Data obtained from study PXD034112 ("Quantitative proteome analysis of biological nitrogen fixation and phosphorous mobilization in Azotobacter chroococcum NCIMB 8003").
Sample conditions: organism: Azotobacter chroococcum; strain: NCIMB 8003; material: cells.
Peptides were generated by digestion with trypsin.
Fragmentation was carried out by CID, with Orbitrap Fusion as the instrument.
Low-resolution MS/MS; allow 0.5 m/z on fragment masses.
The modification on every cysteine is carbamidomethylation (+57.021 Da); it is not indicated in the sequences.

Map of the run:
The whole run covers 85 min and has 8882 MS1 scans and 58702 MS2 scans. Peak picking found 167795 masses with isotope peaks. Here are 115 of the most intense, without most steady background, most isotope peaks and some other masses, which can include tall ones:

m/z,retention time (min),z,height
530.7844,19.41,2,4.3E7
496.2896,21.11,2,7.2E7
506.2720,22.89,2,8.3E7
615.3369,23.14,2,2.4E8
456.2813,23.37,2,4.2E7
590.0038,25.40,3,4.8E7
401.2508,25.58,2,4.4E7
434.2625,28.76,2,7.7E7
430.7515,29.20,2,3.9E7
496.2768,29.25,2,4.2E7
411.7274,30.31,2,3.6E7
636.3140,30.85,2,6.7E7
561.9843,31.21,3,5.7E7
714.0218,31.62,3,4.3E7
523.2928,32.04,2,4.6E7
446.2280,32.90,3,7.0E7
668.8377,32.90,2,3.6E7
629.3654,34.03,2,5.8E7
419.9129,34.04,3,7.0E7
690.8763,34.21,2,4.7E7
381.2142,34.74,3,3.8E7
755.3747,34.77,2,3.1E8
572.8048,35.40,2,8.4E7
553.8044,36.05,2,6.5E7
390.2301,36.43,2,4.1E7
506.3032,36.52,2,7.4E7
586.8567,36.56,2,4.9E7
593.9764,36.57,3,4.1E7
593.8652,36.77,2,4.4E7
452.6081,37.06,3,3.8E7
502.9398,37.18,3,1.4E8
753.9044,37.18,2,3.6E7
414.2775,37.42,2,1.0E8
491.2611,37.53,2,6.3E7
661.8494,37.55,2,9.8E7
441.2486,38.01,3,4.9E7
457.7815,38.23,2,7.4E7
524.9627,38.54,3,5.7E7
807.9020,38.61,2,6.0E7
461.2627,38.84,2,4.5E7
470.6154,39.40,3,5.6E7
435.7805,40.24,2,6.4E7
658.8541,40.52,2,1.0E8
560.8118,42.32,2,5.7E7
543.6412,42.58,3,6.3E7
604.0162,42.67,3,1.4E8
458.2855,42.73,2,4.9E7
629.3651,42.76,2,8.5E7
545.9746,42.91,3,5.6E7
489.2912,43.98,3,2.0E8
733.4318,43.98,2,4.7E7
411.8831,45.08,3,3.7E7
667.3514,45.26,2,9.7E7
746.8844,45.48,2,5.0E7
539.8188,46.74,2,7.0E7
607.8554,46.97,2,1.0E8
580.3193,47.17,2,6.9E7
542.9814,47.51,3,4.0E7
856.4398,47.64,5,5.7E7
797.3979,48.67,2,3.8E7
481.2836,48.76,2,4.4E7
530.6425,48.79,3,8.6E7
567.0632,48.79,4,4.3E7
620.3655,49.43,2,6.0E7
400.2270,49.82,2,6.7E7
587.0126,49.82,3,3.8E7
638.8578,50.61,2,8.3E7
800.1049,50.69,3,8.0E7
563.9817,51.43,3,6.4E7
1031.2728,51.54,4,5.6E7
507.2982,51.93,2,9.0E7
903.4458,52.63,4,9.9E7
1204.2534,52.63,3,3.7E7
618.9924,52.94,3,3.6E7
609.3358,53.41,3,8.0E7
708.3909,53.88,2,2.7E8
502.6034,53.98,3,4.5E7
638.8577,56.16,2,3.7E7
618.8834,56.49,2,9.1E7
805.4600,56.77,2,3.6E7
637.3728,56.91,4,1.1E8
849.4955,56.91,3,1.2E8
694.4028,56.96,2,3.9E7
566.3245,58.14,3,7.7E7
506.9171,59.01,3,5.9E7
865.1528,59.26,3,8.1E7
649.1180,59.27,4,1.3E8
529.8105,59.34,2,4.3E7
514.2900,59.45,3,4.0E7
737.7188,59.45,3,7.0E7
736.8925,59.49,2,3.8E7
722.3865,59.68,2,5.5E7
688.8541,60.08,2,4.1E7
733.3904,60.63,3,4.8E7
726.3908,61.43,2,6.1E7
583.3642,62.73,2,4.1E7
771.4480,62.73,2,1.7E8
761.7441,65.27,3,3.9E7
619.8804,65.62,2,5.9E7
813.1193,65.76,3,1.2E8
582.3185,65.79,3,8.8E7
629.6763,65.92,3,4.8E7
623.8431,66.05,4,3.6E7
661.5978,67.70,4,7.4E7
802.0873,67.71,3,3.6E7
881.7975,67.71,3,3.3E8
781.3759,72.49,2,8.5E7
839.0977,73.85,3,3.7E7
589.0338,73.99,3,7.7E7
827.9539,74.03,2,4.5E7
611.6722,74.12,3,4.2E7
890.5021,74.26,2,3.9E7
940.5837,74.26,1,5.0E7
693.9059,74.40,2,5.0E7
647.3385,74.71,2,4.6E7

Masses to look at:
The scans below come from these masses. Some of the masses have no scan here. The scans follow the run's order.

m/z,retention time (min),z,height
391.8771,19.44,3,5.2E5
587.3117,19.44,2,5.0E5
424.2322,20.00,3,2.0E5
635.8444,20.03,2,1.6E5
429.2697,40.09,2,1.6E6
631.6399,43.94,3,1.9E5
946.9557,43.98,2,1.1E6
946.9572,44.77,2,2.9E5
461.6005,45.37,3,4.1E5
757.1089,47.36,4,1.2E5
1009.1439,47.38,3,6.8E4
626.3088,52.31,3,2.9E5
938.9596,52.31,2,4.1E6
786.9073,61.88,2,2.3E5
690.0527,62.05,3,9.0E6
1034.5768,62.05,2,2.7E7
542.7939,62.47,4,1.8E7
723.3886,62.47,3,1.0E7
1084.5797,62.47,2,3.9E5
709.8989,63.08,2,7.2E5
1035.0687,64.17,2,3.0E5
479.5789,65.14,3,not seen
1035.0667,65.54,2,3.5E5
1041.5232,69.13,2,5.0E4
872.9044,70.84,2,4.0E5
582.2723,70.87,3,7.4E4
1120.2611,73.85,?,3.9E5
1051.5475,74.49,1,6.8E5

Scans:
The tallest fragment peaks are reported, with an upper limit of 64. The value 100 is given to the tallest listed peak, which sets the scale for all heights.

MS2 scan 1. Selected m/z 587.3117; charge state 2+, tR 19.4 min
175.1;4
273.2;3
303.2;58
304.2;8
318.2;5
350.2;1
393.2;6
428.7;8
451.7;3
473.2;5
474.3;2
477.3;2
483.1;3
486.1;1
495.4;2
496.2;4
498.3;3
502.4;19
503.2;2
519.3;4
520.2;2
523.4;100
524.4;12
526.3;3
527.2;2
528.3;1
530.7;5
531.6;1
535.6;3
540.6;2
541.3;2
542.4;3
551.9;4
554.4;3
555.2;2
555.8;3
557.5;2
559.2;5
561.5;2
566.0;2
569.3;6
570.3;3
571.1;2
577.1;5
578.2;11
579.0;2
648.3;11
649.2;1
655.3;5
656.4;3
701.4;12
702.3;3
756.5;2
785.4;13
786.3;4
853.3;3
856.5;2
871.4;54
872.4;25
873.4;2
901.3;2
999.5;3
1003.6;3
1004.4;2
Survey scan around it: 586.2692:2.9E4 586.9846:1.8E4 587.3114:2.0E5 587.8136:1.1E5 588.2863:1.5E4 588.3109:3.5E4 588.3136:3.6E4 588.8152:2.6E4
Sequence: AVFAHETDKR
Posterior probability: 99%
Peak annotations: 175.1 is y1, 303.2 is y2, 318.2 is b3, 428.7 is y7 2+, 502.4 is y8 2+, 519.3 is y4, 520.2 is y4 iso1, 526.3 is b5, 551.9 is y9 2+, 578.2 is precursor-H2O 2+, 648.3 is y5, 649.2 is y5 iso1, 655.3 is b6, 785.4 is y6, 786.3 is y6 iso1, 853.3 is b8-H2O, 856.5 is y7, 871.4 is b8, 872.4 is b8 iso1, 999.5 is b9, 1003.6 is y8, 1004.4 is y8 iso1

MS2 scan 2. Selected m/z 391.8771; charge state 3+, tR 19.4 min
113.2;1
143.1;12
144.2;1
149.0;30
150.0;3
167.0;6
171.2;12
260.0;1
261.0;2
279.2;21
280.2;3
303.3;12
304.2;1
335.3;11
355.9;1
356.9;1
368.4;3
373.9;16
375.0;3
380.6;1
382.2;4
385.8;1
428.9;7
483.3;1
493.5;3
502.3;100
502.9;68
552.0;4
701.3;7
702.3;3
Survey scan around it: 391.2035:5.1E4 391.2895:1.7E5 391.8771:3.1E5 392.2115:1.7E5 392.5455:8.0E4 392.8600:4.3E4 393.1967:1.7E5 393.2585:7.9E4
Same neutral mass as scan 1, in a different charge state and at about the same time. The peaks in common include that scan's y2, y7 2+, y8 2+ and y9 2+.
Sequence: AVFAHETDKR
Posterior probability: 99%
Peak annotations: 143.1 is a2, 171.2 is b2, 303.3 is y2, 335.3 is y8 3+, 368.4 is y9 3+, 428.9 is y7 2+, 493.5 is y8-H2O 2+, 502.3 is y8 2+, 552.0 is y9 2+

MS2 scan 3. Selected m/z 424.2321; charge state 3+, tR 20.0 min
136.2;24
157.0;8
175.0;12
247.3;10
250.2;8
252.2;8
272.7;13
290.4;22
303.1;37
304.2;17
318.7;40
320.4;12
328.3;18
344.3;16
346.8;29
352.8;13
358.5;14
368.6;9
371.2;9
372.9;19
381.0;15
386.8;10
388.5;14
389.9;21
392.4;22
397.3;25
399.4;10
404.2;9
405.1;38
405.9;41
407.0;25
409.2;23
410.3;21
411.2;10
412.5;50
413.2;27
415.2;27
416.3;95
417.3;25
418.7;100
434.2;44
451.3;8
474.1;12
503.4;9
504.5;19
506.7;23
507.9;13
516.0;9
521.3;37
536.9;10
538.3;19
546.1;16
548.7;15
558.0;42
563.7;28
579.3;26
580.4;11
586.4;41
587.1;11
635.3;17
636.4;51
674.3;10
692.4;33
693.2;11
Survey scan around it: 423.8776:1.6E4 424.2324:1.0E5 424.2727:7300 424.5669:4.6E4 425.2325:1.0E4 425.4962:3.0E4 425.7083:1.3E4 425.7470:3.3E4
Sequence: RYNSNGYIKR
Posterior probability: 99%
Peak annotations: 136.2 is immonium Y, 175.0 is y1, 303.1 is y2, 318.7 is y5 2+, 346.8 is b6 2+, 416.3 is y3, 417.3 is y3 iso1, 434.2 is b3, 521.3 is b4, 558.0 is y9 2+, 579.3 is y4, 580.4 is y4 iso1, 635.3 is b5, 636.4 is y5, 692.4 is b6, 693.2 is b6 iso1

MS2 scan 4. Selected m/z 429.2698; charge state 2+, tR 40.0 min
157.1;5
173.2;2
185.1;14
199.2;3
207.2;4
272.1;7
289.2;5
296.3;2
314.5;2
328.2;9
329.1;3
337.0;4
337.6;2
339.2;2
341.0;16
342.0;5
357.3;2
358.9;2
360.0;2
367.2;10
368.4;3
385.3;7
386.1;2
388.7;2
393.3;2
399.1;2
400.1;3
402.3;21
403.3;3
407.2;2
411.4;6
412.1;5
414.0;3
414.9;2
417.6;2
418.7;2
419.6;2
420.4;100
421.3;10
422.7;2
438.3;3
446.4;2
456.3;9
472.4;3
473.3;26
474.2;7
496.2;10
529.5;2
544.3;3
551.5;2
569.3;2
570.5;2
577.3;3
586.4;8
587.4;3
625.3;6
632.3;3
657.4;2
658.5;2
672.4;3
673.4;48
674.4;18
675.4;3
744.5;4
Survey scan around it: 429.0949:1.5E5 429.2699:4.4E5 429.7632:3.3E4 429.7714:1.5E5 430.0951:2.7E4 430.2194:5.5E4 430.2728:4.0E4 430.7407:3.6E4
Sequence: LASLALNR
Posterior probability: 99%
Peak annotations: 185.1 is b2, 289.2 is y2, 328.2 is y6-H2O 2+, 357.3 is a4, 367.2 is b4-H2O, 368.4 is b4-H2O iso1, 402.3 is y3, 403.3 is y3 iso1, 420.4 is precursor-H2O 2+, 438.3 is b5-H2O, 456.3 is b5, 473.3 is y4, 474.2 is y4 iso1, 586.4 is y5, 587.4 is y5 iso1, 673.4 is y6, 674.4 is y6 iso1, 744.5 is y7

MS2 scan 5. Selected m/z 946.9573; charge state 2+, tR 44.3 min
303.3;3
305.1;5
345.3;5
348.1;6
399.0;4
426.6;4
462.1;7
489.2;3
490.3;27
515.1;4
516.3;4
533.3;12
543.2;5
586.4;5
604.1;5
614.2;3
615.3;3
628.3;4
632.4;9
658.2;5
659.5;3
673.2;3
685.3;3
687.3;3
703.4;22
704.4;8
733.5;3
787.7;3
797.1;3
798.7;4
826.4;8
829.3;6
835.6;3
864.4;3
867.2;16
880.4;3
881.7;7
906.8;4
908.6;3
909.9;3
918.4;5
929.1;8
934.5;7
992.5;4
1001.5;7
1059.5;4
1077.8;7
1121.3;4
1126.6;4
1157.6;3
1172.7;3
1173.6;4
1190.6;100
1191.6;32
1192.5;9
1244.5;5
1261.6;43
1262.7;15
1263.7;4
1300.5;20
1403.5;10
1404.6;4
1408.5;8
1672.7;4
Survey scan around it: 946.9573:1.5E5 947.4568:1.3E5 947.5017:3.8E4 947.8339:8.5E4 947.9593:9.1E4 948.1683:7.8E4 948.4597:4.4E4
Sequence: AAVDAGFAPNDM(ox)QVGQTGK
Posterior probability: 90%
Peak annotations: 305.1 is y3, 490.3 is y5, 614.2 is b7-H2O, 632.4 is b7, 685.3 is b8-H2O, 703.4 is b8, 704.4 is b8 iso1, 733.5 is y14 2+, 826.4 is y16 2+, 864.4 is y8, 867.2 is y17-H2O 2+, 1001.5 is a11, 1172.7 is y11-H2O, 1173.6 is y11-NH3, 1190.6 is y11, 1191.6 is y11 iso1, 1244.5 is y12-NH3, 1261.6 is y12, 1262.7 is y12 iso1, 1403.5 is b14, 1404.6 is b14 iso1, 1408.5 is y13, 1672.7 is b17-NH3

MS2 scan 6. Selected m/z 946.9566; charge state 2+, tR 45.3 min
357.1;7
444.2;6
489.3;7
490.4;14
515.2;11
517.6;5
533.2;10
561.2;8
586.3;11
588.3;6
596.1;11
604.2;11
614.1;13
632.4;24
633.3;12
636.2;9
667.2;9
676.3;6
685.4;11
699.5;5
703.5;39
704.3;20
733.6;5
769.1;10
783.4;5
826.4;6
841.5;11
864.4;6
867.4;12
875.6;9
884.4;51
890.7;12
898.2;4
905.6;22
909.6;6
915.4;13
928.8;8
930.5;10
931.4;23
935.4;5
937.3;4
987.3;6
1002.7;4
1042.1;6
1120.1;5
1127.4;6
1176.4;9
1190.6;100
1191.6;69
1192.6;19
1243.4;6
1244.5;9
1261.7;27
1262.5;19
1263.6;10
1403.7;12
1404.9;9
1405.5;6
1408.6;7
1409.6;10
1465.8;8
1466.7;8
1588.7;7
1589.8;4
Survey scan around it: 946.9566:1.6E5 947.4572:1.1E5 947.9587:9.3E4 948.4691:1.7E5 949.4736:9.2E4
Same precursor as scan 5. Recurring here: scan 5's b7, b8, b14, y5, y11, y12, y14 2+ and y16 2+.
Sequence: AAVDAGFAPNDM(ox)QVGQTGK
Posterior probability: 99%
Peak annotations: 490.4 is y5, 596.1 is y11 2+, 632.4 is b7, 633.3 is b7 iso1, 685.4 is b8-H2O, 699.5 is y7-H2O, 703.5 is b8, 733.6 is y14 2+, 769.1 is y15 2+, 826.4 is y16 2+, 1190.6 is y11, 1191.6 is y11 iso1, 1261.7 is y12, 1262.5 is y12 iso1, 1403.7 is b14, 1404.9 is b14 iso1, 1465.8 is y14, 1466.7 is y14 iso1, 1588.7 is b16, 1589.8 is b16 iso1

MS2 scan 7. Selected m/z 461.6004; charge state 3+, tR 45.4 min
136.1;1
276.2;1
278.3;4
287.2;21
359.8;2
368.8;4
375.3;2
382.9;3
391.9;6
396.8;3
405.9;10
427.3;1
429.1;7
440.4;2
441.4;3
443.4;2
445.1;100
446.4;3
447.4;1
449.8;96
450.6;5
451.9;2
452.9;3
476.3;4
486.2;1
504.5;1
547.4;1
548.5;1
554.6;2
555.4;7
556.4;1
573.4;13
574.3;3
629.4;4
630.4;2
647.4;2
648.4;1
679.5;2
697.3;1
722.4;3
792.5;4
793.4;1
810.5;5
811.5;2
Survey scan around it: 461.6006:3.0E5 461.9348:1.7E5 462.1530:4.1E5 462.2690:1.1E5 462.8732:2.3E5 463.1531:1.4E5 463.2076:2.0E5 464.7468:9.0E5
Sequence: EKLIYYPTVTR
Posterior probability: 99%
Peak annotations: 278.3 is y5-H2O 2+, 287.2 is y5 2+, 368.8 is y6 2+, 375.3 is y3, 396.8 is b6-H2O 2+, 405.9 is b6 2+, 441.4 is y7-H2O 2+, 445.1 is b7-H2O 2+, 449.8 is y7 2+, 476.3 is y4, 573.4 is y5, 574.3 is y5 iso1, 629.4 is b5-H2O, 647.4 is b5, 648.4 is b5 iso1, 792.5 is b6-H2O, 810.5 is b6, 811.5 is b6 iso1

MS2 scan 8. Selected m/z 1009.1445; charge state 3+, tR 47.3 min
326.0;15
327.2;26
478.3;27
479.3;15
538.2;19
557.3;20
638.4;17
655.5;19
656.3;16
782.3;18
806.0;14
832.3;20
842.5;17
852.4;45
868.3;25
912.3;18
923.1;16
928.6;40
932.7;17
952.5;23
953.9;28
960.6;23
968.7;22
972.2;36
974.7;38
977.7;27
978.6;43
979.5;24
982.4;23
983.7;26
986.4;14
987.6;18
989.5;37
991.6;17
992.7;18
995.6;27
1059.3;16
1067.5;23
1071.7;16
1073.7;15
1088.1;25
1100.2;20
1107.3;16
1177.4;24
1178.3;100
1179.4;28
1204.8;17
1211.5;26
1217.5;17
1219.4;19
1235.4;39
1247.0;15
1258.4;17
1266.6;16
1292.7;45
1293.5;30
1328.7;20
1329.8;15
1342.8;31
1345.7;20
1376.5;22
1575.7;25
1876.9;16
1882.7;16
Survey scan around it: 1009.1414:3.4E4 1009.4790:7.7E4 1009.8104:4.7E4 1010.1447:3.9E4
Sequence: GGQTVNDPNAEESRQALDKYCVDMTAR
Posterior probability: 90%
Peak annotations: 327.2 is b4-NH3, 478.3 is y4, 557.3 is b6, 852.4 is y7, 928.6 is y24 3+, 972.2 is y16 2+, 1177.4 is y20 2+, 1217.5 is b22 2+, 1235.4 is y21 2+, 1258.4 is y10, 1882.7 is b18

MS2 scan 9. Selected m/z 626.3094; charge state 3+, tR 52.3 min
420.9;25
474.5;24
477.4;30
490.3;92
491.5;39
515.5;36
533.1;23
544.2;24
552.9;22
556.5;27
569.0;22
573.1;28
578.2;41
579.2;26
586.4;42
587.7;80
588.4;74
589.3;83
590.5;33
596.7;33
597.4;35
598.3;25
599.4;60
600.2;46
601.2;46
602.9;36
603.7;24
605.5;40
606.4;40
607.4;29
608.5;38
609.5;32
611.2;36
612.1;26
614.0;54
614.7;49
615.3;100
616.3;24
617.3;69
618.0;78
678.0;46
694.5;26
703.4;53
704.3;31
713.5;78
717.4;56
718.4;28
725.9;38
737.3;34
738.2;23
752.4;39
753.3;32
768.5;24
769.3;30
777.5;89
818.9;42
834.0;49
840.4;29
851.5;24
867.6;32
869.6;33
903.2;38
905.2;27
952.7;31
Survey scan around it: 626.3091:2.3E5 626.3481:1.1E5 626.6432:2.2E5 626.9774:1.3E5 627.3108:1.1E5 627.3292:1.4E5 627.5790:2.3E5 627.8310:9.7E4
Compared with scan 6, the neutral mass is about 15.99 Da lighter. The peaks in common include that scan's b8 and y5. Shifted by that mass, divided by the ion's charge: scan 6's y11 2+ to 587.7.
Sequence: AAVDAGFAPNDMQVGQTGK
Posterior probability: 90%
Peak annotations: 490.3 is y5, 491.5 is y5 iso1, 515.5 is b11 2+, 587.7 is y11 2+, 589.3 is y6, 694.5 is b14 2+, 703.4 is b8, 704.3 is b8 iso1, 717.4 is y7, 718.4 is y7 iso1

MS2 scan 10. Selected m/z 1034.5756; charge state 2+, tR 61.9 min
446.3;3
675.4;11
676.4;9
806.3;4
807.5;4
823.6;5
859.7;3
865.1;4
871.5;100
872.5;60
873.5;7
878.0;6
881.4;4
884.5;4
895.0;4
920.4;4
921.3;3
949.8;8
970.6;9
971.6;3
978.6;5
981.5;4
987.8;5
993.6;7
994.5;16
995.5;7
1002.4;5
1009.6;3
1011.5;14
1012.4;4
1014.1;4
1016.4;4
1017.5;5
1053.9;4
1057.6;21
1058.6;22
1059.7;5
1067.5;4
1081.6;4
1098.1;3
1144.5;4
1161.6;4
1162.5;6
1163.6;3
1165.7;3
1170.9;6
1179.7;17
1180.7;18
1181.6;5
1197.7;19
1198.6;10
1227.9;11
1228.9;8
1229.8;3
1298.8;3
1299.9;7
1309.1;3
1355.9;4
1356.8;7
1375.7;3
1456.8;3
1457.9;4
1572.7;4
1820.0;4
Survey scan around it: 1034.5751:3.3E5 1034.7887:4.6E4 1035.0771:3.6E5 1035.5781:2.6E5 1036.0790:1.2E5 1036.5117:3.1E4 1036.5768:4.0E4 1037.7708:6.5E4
Sequence: GLNVNNTGAGISVPVGTATLGR
Posterior probability: 99%
Peak annotations: 446.3 is y4, 675.4 is y7, 871.5 is y9, 872.5 is y9 iso1, 881.4 is b10-NH3, 970.6 is y10, 971.6 is y10 iso1, 993.6 is b11-H2O, 994.5 is b11-NH3, 995.5 is b11-NH3 iso1, 1011.5 is b11, 1012.4 is b11 iso1, 1057.6 is y11, 1081.6 is b12-NH3, 1179.7 is b13-H2O, 1180.7 is b13-NH3, 1181.6 is b13-NH3 iso1, 1197.7 is b13, 1198.6 is b13 iso1, 1227.9 is y13, 1228.9 is y13 iso1, 1298.8 is y14, 1355.9 is y15, 1375.7 is b15-H2O, 1456.8 is y16, 1820.0 is b20-NH3

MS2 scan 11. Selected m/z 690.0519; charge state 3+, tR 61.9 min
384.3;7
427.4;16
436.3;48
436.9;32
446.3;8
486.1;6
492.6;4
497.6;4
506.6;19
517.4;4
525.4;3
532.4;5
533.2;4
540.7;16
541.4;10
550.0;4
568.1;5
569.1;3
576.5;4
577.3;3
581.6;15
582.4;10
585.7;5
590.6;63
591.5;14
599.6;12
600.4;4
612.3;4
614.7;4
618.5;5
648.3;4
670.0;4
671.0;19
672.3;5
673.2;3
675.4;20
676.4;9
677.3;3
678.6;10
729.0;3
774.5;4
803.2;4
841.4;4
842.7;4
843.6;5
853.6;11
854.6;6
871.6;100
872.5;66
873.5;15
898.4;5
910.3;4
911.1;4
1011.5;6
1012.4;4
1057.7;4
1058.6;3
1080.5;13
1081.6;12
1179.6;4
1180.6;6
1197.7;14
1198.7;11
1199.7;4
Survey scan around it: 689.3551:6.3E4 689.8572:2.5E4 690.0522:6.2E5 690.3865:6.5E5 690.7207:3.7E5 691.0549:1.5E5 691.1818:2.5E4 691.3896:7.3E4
The same neutral mass as scan 10, in a different charge state and at about the same time. The peaks in common include that scan's b11, b13, y4, y7, y9 and y11.
Sequence: GLNVNNTGAGISVPVGTATLGR
Posterior probability: 99%
Peak annotations: 384.3 is b4, 436.3 is y9 2+, 446.3 is y4, 506.6 is b11 2+, 517.4 is y5, 540.7 is b12-H2O 2+, 590.6 is b13-H2O 2+, 599.6 is b13 2+, 612.3 is b6, 618.5 is y6, 675.4 is y7, 676.4 is y7 iso1, 678.6 is y15 2+, 729.0 is y16 2+, 774.5 is y8, 841.4 is b9, 853.6 is y9-H2O or b19-H2O 2+, 871.6 is y9, 872.5 is y9 iso1, 898.4 is b10, 1011.5 is b11, 1012.4 is b11 iso1, 1057.7 is y11, 1058.6 is y11 iso1, 1080.5 is b12-H2O, 1180.6 is b13-NH3, 1197.7 is b13, 1198.7 is b13 iso1

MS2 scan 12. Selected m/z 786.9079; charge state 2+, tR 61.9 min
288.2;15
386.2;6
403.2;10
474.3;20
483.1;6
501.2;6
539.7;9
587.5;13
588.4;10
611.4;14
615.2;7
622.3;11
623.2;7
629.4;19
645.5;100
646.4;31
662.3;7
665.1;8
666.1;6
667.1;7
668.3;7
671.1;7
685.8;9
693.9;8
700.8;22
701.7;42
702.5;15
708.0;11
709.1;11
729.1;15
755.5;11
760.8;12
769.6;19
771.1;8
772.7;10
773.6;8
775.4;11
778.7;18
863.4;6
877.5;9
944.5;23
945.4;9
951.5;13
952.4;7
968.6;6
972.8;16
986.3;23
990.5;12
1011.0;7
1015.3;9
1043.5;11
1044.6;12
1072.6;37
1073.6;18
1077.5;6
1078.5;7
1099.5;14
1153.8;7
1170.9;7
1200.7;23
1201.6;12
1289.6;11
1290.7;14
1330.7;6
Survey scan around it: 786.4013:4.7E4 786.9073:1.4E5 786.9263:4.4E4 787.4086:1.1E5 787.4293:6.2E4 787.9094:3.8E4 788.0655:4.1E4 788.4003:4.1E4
Sequence: TAAEGAGADEILADIR
Posterior probability: 99%
Peak annotations: 288.2 is y2, 386.2 is y3-NH3, 403.2 is y3, 474.3 is y4, 501.2 is b6, 587.5 is y5, 611.4 is b8-H2O, 629.4 is b8, 944.5 is y8, 945.4 is y8 iso1, 968.6 is b11-H2O, 1072.6 is y10, 1073.6 is y10 iso1, 1099.5 is b12, 1200.7 is y12, 1201.6 is y12 iso1

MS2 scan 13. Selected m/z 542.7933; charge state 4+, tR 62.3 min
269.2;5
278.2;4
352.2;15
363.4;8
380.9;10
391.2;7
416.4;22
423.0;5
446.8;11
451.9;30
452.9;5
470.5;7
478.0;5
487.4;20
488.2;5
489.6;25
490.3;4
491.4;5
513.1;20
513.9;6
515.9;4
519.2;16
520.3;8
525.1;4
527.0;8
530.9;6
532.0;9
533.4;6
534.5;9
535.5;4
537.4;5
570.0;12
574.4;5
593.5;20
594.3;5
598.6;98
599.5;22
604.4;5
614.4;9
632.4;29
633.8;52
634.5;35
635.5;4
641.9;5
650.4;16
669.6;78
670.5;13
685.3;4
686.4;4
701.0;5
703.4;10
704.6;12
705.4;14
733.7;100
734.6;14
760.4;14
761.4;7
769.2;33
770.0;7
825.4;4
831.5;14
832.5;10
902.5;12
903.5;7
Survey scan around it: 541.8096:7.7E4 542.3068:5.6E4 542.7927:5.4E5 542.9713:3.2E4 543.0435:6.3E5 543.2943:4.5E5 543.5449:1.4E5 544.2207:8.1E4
Sequence: YGGLGALAGAAAGALIDHDNRGK
Posterior probability: 99%
Peak annotations: 278.2 is b3, 391.2 is b4, 446.8 is y13 3+, 451.9 is b11 2+, 487.4 is b12 2+, 489.6 is y15 3+, 513.1 is y16 3+, 515.9 is b13 2+, 519.2 is b6, 534.5 is y9 2+, 570.0 is y10 2+, 593.5 is y19 3+, 598.6 is y11 2+, 604.4 is a7, 614.4 is b7-H2O, 632.4 is b7, 633.8 is y12 2+, 669.6 is y13 2+, 703.4 is b8, 733.7 is y15 2+, 760.4 is b9, 761.4 is b9 iso1, 769.2 is y16 2+, 825.4 is y17 2+, 831.5 is b10, 832.5 is b10 iso1, 902.5 is b11, 903.5 is b11 iso1

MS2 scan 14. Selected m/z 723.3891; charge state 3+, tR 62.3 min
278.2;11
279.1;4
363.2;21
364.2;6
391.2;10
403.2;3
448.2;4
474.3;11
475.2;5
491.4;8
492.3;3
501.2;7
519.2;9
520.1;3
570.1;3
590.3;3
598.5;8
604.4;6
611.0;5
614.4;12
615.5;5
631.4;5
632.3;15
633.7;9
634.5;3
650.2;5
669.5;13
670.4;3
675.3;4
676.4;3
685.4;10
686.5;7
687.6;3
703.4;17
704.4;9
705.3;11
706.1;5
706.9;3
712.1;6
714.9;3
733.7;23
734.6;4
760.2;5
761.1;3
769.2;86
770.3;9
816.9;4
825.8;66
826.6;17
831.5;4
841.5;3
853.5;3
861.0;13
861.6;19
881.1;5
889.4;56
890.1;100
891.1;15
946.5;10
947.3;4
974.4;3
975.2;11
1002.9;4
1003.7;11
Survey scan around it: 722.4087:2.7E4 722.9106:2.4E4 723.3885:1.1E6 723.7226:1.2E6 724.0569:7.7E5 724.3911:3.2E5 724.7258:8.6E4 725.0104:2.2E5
The same neutral mass as scan 13, at another charge and at about the same time. Recurring here: scan 13's b8, b10, y11 2+, y12 2+, y13 2+, y15 2+, y16 2+ and y17 2+.
Sequence: YGGLGALAGAAAGALIDHDNRGK
Posterior probability: 99%
Peak annotations: 278.2 is b3, 363.2 is a4, 391.2 is b4, 448.2 is b5, 474.3 is y4, 519.2 is b6, 520.1 is b6 iso1, 598.5 is y11 2+, 614.4 is b7-H2O, 615.5 is b7-H2O iso1, 632.3 is b7, 633.7 is y12 2+, 669.5 is y13 2+, 685.4 is b8-H2O, 703.4 is b8, 704.4 is b8 iso1, 705.3 is y14 2+, 733.7 is y15 2+, 769.2 is y16 2+, 825.8 is y17 2+, 831.5 is b10, 841.5 is y7, 861.0 is y18 2+, 889.4 is y19 2+, 946.5 is y20 2+

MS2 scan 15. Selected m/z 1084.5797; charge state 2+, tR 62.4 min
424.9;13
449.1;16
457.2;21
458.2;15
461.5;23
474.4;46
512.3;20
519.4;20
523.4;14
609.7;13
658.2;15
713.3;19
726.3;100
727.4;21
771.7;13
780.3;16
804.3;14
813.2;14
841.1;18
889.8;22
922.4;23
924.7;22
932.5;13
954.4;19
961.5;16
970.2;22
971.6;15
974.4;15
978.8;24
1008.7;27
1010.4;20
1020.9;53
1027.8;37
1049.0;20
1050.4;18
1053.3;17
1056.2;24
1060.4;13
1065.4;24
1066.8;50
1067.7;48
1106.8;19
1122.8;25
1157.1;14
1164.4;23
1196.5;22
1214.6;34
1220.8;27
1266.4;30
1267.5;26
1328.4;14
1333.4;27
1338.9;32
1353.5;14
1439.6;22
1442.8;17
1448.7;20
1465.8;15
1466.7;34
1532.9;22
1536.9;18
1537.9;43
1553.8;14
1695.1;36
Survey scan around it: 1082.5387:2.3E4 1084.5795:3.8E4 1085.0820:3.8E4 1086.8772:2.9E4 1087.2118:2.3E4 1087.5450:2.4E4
Same neutral mass as scan 14, at another charge and at about the same time. Recurring here: scan 14's b6, y4 and y19 2+.
Sequence: YGGLGALAGAAAGALIDHDNRGK
Posterior probability: 99%
Peak annotations: 457.2 is y4-NH3, 474.4 is y4, 519.4 is b6, 726.3 is y6, 727.4 is y6 iso1, 889.8 is y19 2+, 954.4 is y8, 1214.6 is b15, 1266.4 is y12, 1267.5 is y12 iso1, 1442.8 is b17, 1448.7 is y15-NH3, 1465.8 is y15, 1536.9 is y16, 1695.1 is b19

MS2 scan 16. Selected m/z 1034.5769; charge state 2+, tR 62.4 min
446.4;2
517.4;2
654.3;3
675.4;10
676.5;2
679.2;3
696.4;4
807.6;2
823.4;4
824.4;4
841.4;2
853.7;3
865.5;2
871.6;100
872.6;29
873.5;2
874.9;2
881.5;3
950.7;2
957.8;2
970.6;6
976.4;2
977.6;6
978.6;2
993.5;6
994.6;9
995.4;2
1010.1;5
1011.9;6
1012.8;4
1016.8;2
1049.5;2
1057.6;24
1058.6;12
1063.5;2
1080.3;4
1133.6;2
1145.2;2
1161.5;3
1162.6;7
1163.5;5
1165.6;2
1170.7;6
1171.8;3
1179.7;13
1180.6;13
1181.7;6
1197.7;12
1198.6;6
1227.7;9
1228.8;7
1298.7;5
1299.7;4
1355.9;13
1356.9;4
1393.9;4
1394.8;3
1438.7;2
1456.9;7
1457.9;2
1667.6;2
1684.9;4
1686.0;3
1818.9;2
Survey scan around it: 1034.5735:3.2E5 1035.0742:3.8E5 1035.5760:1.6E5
The same precursor as scan 10. Recurring here: that scan's y7, y9, y10, y11, y13, y14, y15 and y16.
Sequence: GLNVNNTGAGISVPVGTATLGR
Posterior probability: 99%
Peak annotations: 446.4 is y4, 517.4 is y5, 675.4 is y7, 676.5 is y7 iso1, 696.4 is b7-NH3, 823.4 is b9-H2O, 841.4 is b9, 871.6 is y9, 872.6 is y9 iso1, 881.5 is b10-NH3, 970.6 is y10, 993.5 is b11-H2O, 994.6 is b11-NH3, 995.4 is b11-NH3 iso1, 1057.6 is y11, 1058.6 is y11 iso1, 1170.7 is y12, 1171.8 is y12 iso1, 1179.7 is b13-H2O, 1197.7 is b13, 1198.6 is b13 iso1, 1227.7 is y13, 1228.8 is y13 iso1, 1298.7 is y14, 1299.7 is y14 iso1, 1355.9 is y15, 1356.9 is y15 iso1, 1393.9 is b15, 1394.8 is b15 iso1, 1456.9 is y16, 1457.9 is y16 iso1, 1684.9 is y18, 1686.0 is y18 iso1

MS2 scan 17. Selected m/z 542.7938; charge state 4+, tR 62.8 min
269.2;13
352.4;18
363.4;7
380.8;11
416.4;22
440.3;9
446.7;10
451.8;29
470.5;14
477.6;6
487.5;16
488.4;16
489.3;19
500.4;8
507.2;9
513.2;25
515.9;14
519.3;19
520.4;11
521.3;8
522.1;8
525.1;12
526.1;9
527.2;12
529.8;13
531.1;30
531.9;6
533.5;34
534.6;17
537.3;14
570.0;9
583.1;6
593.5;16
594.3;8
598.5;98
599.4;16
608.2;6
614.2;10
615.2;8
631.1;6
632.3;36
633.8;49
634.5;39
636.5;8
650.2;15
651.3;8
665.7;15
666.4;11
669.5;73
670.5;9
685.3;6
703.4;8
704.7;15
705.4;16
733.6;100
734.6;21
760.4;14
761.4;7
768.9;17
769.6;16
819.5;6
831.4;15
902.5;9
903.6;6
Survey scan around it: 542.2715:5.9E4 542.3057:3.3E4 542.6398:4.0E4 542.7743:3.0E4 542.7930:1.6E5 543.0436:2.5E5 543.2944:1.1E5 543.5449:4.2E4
Same neutral mass as scan 14, at another charge and at about the same time. The peaks in common include scan 14's b7, b8, b10, y11 2+, y12 2+, y13 2+, y15 2+ and y16 2+.
Sequence: YGGLGALAGAAAGALIDHDNRGK
Posterior probability: 99%
Peak annotations: 451.8 is b11 2+, 487.5 is b12 2+, 515.9 is b13 2+, 519.3 is b6, 570.0 is y10 2+, 598.5 is y11 2+, 614.2 is b7-H2O, 631.1 is y20 3+, 632.3 is b7, 633.8 is y12 2+, 669.5 is y13 2+, 685.3 is b8-H2O, 703.4 is b8, 733.6 is y15 2+, 760.4 is b9, 761.4 is b9 iso1, 768.9 is y16 2+, 831.4 is b10, 902.5 is b11, 903.6 is b11 iso1

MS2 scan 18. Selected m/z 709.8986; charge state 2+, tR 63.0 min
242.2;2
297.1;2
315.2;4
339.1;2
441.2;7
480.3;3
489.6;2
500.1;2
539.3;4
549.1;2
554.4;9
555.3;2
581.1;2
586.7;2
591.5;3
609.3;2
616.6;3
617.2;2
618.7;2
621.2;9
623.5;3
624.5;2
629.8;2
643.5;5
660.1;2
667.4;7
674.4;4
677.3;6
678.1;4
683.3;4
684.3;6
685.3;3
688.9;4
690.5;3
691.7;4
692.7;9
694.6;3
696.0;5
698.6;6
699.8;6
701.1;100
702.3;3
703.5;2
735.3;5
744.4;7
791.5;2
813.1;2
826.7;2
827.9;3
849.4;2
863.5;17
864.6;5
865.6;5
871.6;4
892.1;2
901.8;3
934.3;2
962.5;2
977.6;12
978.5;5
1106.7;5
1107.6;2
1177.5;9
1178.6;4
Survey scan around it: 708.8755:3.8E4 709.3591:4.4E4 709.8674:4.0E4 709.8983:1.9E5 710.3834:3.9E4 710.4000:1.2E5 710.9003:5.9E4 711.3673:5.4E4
Sequence: QIAENPVILYMK
Posterior probability: 99%
Peak annotations: 242.2 is b2, 441.2 is y3, 539.3 is b5-NH3, 554.4 is y4, 555.3 is y4 iso1, 667.4 is y5, 701.1 is precursor-H2O 2+, 735.3 is b7-NH3, 863.5 is y7, 864.6 is y7 iso1, 977.6 is y8, 1106.7 is y9, 1107.6 is y9 iso1, 1177.5 is y10, 1178.6 is y10 iso1

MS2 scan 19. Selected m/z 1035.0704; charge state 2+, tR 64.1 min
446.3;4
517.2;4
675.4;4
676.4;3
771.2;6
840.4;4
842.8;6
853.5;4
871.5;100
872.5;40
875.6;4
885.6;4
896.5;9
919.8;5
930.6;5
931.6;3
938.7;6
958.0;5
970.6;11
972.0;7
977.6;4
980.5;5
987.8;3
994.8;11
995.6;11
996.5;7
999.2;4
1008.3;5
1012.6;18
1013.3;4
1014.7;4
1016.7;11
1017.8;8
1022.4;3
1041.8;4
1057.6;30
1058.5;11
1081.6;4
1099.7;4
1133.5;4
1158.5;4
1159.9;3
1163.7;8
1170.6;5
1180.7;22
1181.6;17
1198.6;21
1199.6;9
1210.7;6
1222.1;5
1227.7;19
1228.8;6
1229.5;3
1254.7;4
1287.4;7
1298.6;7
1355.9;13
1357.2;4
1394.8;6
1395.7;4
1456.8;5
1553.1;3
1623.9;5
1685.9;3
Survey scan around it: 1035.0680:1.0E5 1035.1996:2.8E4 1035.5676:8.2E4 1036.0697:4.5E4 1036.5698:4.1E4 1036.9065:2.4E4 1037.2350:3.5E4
Sequence: GLNVNN(deam)TGAGISVPVGTATLGR
Posterior probability: 45%
Runners-up: GLNVN(deam)NTGAGISVPVGTATLGR (40%); GLN(deam)VNNTGAGISVPVGTATLGR (10%)
Peak annotations (best match): 446.3 is y4, 517.2 is y5, 675.4 is y7, 853.5 is y9-H2O, 871.5 is y9, 872.5 is y9 iso1, 970.6 is y10, 1012.6 is b11, 1057.6 is y11, 1058.5 is y11 iso1, 1081.6 is b12-H2O, 1099.7 is b12, 1180.7 is b13-H2O, 1198.6 is b13, 1199.6 is b13 iso1, 1210.7 is y13-NH3, 1227.7 is y13, 1228.8 is y13 iso1, 1355.9 is y15, 1394.8 is b15, 1395.7 is b15 iso1, 1456.8 is y16, 1623.9 is b18, 1685.9 is y18

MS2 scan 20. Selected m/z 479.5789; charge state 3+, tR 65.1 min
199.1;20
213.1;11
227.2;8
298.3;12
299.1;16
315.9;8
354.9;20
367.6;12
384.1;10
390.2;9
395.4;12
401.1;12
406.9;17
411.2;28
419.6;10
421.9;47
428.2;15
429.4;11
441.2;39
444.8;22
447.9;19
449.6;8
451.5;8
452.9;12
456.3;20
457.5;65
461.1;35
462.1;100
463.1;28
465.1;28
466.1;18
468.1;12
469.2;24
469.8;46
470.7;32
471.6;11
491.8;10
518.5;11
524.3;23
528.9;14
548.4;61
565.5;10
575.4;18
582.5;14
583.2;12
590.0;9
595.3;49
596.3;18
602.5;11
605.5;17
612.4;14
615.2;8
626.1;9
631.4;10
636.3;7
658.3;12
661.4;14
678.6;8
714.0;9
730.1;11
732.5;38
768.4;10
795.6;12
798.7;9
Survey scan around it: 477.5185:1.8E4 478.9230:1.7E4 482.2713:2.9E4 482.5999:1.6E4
Sequence: ADEASLAALADYAR
Posterior probability: 90%
Peak annotations: 315.9 is b3, 390.2 is y7 2+, 421.9 is b9 2+, 457.5 is b10 2+, 524.3 is y4, 595.3 is y5, 626.1 is y12 2+, 658.3 is b7

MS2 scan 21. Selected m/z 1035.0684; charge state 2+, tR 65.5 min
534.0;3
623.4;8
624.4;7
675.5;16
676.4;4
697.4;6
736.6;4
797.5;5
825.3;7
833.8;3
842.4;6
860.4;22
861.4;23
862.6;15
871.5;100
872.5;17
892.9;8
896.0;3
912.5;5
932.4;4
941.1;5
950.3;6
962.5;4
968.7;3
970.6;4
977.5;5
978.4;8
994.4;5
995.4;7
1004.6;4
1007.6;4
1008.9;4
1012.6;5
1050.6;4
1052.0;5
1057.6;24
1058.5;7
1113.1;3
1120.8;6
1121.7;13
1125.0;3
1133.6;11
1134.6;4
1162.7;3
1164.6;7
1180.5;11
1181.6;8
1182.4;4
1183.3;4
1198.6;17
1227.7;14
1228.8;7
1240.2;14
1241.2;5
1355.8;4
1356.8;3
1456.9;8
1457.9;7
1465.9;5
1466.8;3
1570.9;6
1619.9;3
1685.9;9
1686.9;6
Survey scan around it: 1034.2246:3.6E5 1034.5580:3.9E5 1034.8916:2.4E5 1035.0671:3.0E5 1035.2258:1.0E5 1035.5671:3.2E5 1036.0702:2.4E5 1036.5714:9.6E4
Compared with scan 16, the neutral mass is about 0.98 Da heavier. Recurring here: scan 16's y7, y9, y10, y11, y13, y15 and y16.
Sequence: GLNVN(deam)NTGAGISVPVGTATLGR
Posterior probability: 75%
Runners-up: GLNVNN(deam)TGAGISVPVGTATLGR (20%)
Peak annotations (best match): 675.5 is y7, 676.4 is y7 iso1, 697.4 is b7-NH3, 825.3 is b9-NH3, 842.4 is b9, 871.5 is y9, 872.5 is y9 iso1, 970.6 is y10, 995.4 is b11-NH3, 1012.6 is b11, 1057.6 is y11, 1058.5 is y11 iso1, 1180.5 is b13-H2O, 1198.6 is b13, 1227.7 is y13, 1228.8 is y13 iso1, 1355.8 is y15, 1356.8 is y15 iso1, 1456.9 is y16, 1457.9 is y16 iso1, 1570.9 is y17, 1685.9 is y18, 1686.9 is y18 iso1

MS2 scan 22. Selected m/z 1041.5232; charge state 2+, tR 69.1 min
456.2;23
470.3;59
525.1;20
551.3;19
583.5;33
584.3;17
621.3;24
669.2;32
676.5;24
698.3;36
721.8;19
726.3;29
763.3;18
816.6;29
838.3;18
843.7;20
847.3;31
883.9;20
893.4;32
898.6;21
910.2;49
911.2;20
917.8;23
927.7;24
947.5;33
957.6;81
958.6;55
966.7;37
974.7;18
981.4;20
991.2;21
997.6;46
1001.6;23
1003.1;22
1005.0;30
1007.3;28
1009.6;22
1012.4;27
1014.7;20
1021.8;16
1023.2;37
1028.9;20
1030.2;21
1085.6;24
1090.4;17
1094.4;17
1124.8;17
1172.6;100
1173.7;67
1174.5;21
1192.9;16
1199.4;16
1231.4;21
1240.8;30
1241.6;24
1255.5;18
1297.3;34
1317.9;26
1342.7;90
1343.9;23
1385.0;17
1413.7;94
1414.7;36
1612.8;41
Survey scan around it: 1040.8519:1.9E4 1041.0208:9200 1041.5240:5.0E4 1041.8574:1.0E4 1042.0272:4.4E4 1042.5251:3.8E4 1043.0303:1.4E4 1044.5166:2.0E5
Sequence: FSGDYVAGLSGADGSDLPVVR
Posterior probability: 99%
Peak annotations: 470.3 is y4, 583.5 is y5, 584.3 is y5 iso1, 669.2 is b6, 698.3 is y6, 957.6 is y9, 958.6 is y9 iso1, 997.6 is b10, 1085.6 is y11, 1172.6 is y12, 1173.7 is y12 iso1, 1342.7 is y14, 1343.9 is y14 iso1, 1413.7 is y15, 1414.7 is y15 iso1, 1612.8 is b17

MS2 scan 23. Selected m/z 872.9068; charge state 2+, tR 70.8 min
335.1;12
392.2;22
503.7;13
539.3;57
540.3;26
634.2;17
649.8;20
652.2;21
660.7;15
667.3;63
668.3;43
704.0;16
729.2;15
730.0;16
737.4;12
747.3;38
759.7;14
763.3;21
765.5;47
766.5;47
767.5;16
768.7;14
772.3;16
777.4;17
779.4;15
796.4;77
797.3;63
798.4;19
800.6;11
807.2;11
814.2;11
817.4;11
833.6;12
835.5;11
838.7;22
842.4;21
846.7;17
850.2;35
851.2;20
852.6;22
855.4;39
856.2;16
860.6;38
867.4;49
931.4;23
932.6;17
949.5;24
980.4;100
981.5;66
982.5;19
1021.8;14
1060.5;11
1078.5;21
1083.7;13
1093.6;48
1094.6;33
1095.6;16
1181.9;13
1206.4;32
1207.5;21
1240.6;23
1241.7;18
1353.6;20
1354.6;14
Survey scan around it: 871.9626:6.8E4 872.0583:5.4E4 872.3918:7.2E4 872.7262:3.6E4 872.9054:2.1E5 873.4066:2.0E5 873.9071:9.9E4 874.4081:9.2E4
Sequence: TDAGCFLLAEQFGCR
Posterior probability: 99%
Peak annotations: 335.1 is y2, 392.2 is y3, 539.3 is y4, 540.3 is y4 iso1, 634.2 is b6-H2O, 652.2 is b6, 667.3 is y5, 747.3 is b7-H2O, 779.4 is y6-NH3, 796.4 is y6, 867.4 is y7, 931.4 is b9-H2O, 932.6 is b9-H2O iso1, 949.5 is b9, 980.4 is y8, 981.5 is y8 iso1, 1060.5 is b10-H2O, 1078.5 is b10, 1093.6 is y9, 1094.6 is y9 iso1, 1240.6 is y10, 1241.7 is y10 iso1, 1353.6 is b12, 1354.6 is b12 iso1

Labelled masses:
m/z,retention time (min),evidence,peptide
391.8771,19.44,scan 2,AVFAHETDKR
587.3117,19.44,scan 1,AVFAHETDKR
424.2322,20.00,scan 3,RYNSNGYIKR
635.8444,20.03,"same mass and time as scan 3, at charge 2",RYNSNGYIKR
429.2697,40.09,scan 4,LASLALNR
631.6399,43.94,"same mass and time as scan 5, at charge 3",AAVDAGFAPNDM(ox)QVGQTGK
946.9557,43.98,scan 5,AAVDAGFAPNDM(ox)QVGQTGK
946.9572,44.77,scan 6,AAVDAGFAPNDM(ox)QVGQTGK
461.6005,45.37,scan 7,EKLIYYPTVTR
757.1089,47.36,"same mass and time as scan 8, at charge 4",GGQTVNDPNAEESRQALDKYCVDMTAR
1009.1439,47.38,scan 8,GGQTVNDPNAEESRQALDKYCVDMTAR
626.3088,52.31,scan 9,AAVDAGFAPNDMQVGQTGK
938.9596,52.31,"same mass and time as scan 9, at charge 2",AAVDAGFAPNDMQVGQTGK
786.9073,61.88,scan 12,TAAEGAGADEILADIR
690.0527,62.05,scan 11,GLNVNNTGAGISVPVGTATLGR
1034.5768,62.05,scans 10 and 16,GLNVNNTGAGISVPVGTATLGR
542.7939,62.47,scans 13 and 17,YGGLGALAGAAAGALIDHDNRGK
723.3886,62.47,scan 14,YGGLGALAGAAAGALIDHDNRGK
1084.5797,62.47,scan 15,YGGLGALAGAAAGALIDHDNRGK
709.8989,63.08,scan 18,QIAENPVILYMK
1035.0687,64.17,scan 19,GLNVNN(deam)TGAGISVPVGTATLGR (site uncertain)
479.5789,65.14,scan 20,ADEASLAALADYAR
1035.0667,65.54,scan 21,GLNVN(deam)NTGAGISVPVGTATLGR (site uncertain)
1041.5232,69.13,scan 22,FSGDYVAGLSGADGSDLPVVR
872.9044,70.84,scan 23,TDAGCFLLAEQFGCR
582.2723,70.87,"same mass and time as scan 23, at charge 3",TDAGCFLLAEQFGCR
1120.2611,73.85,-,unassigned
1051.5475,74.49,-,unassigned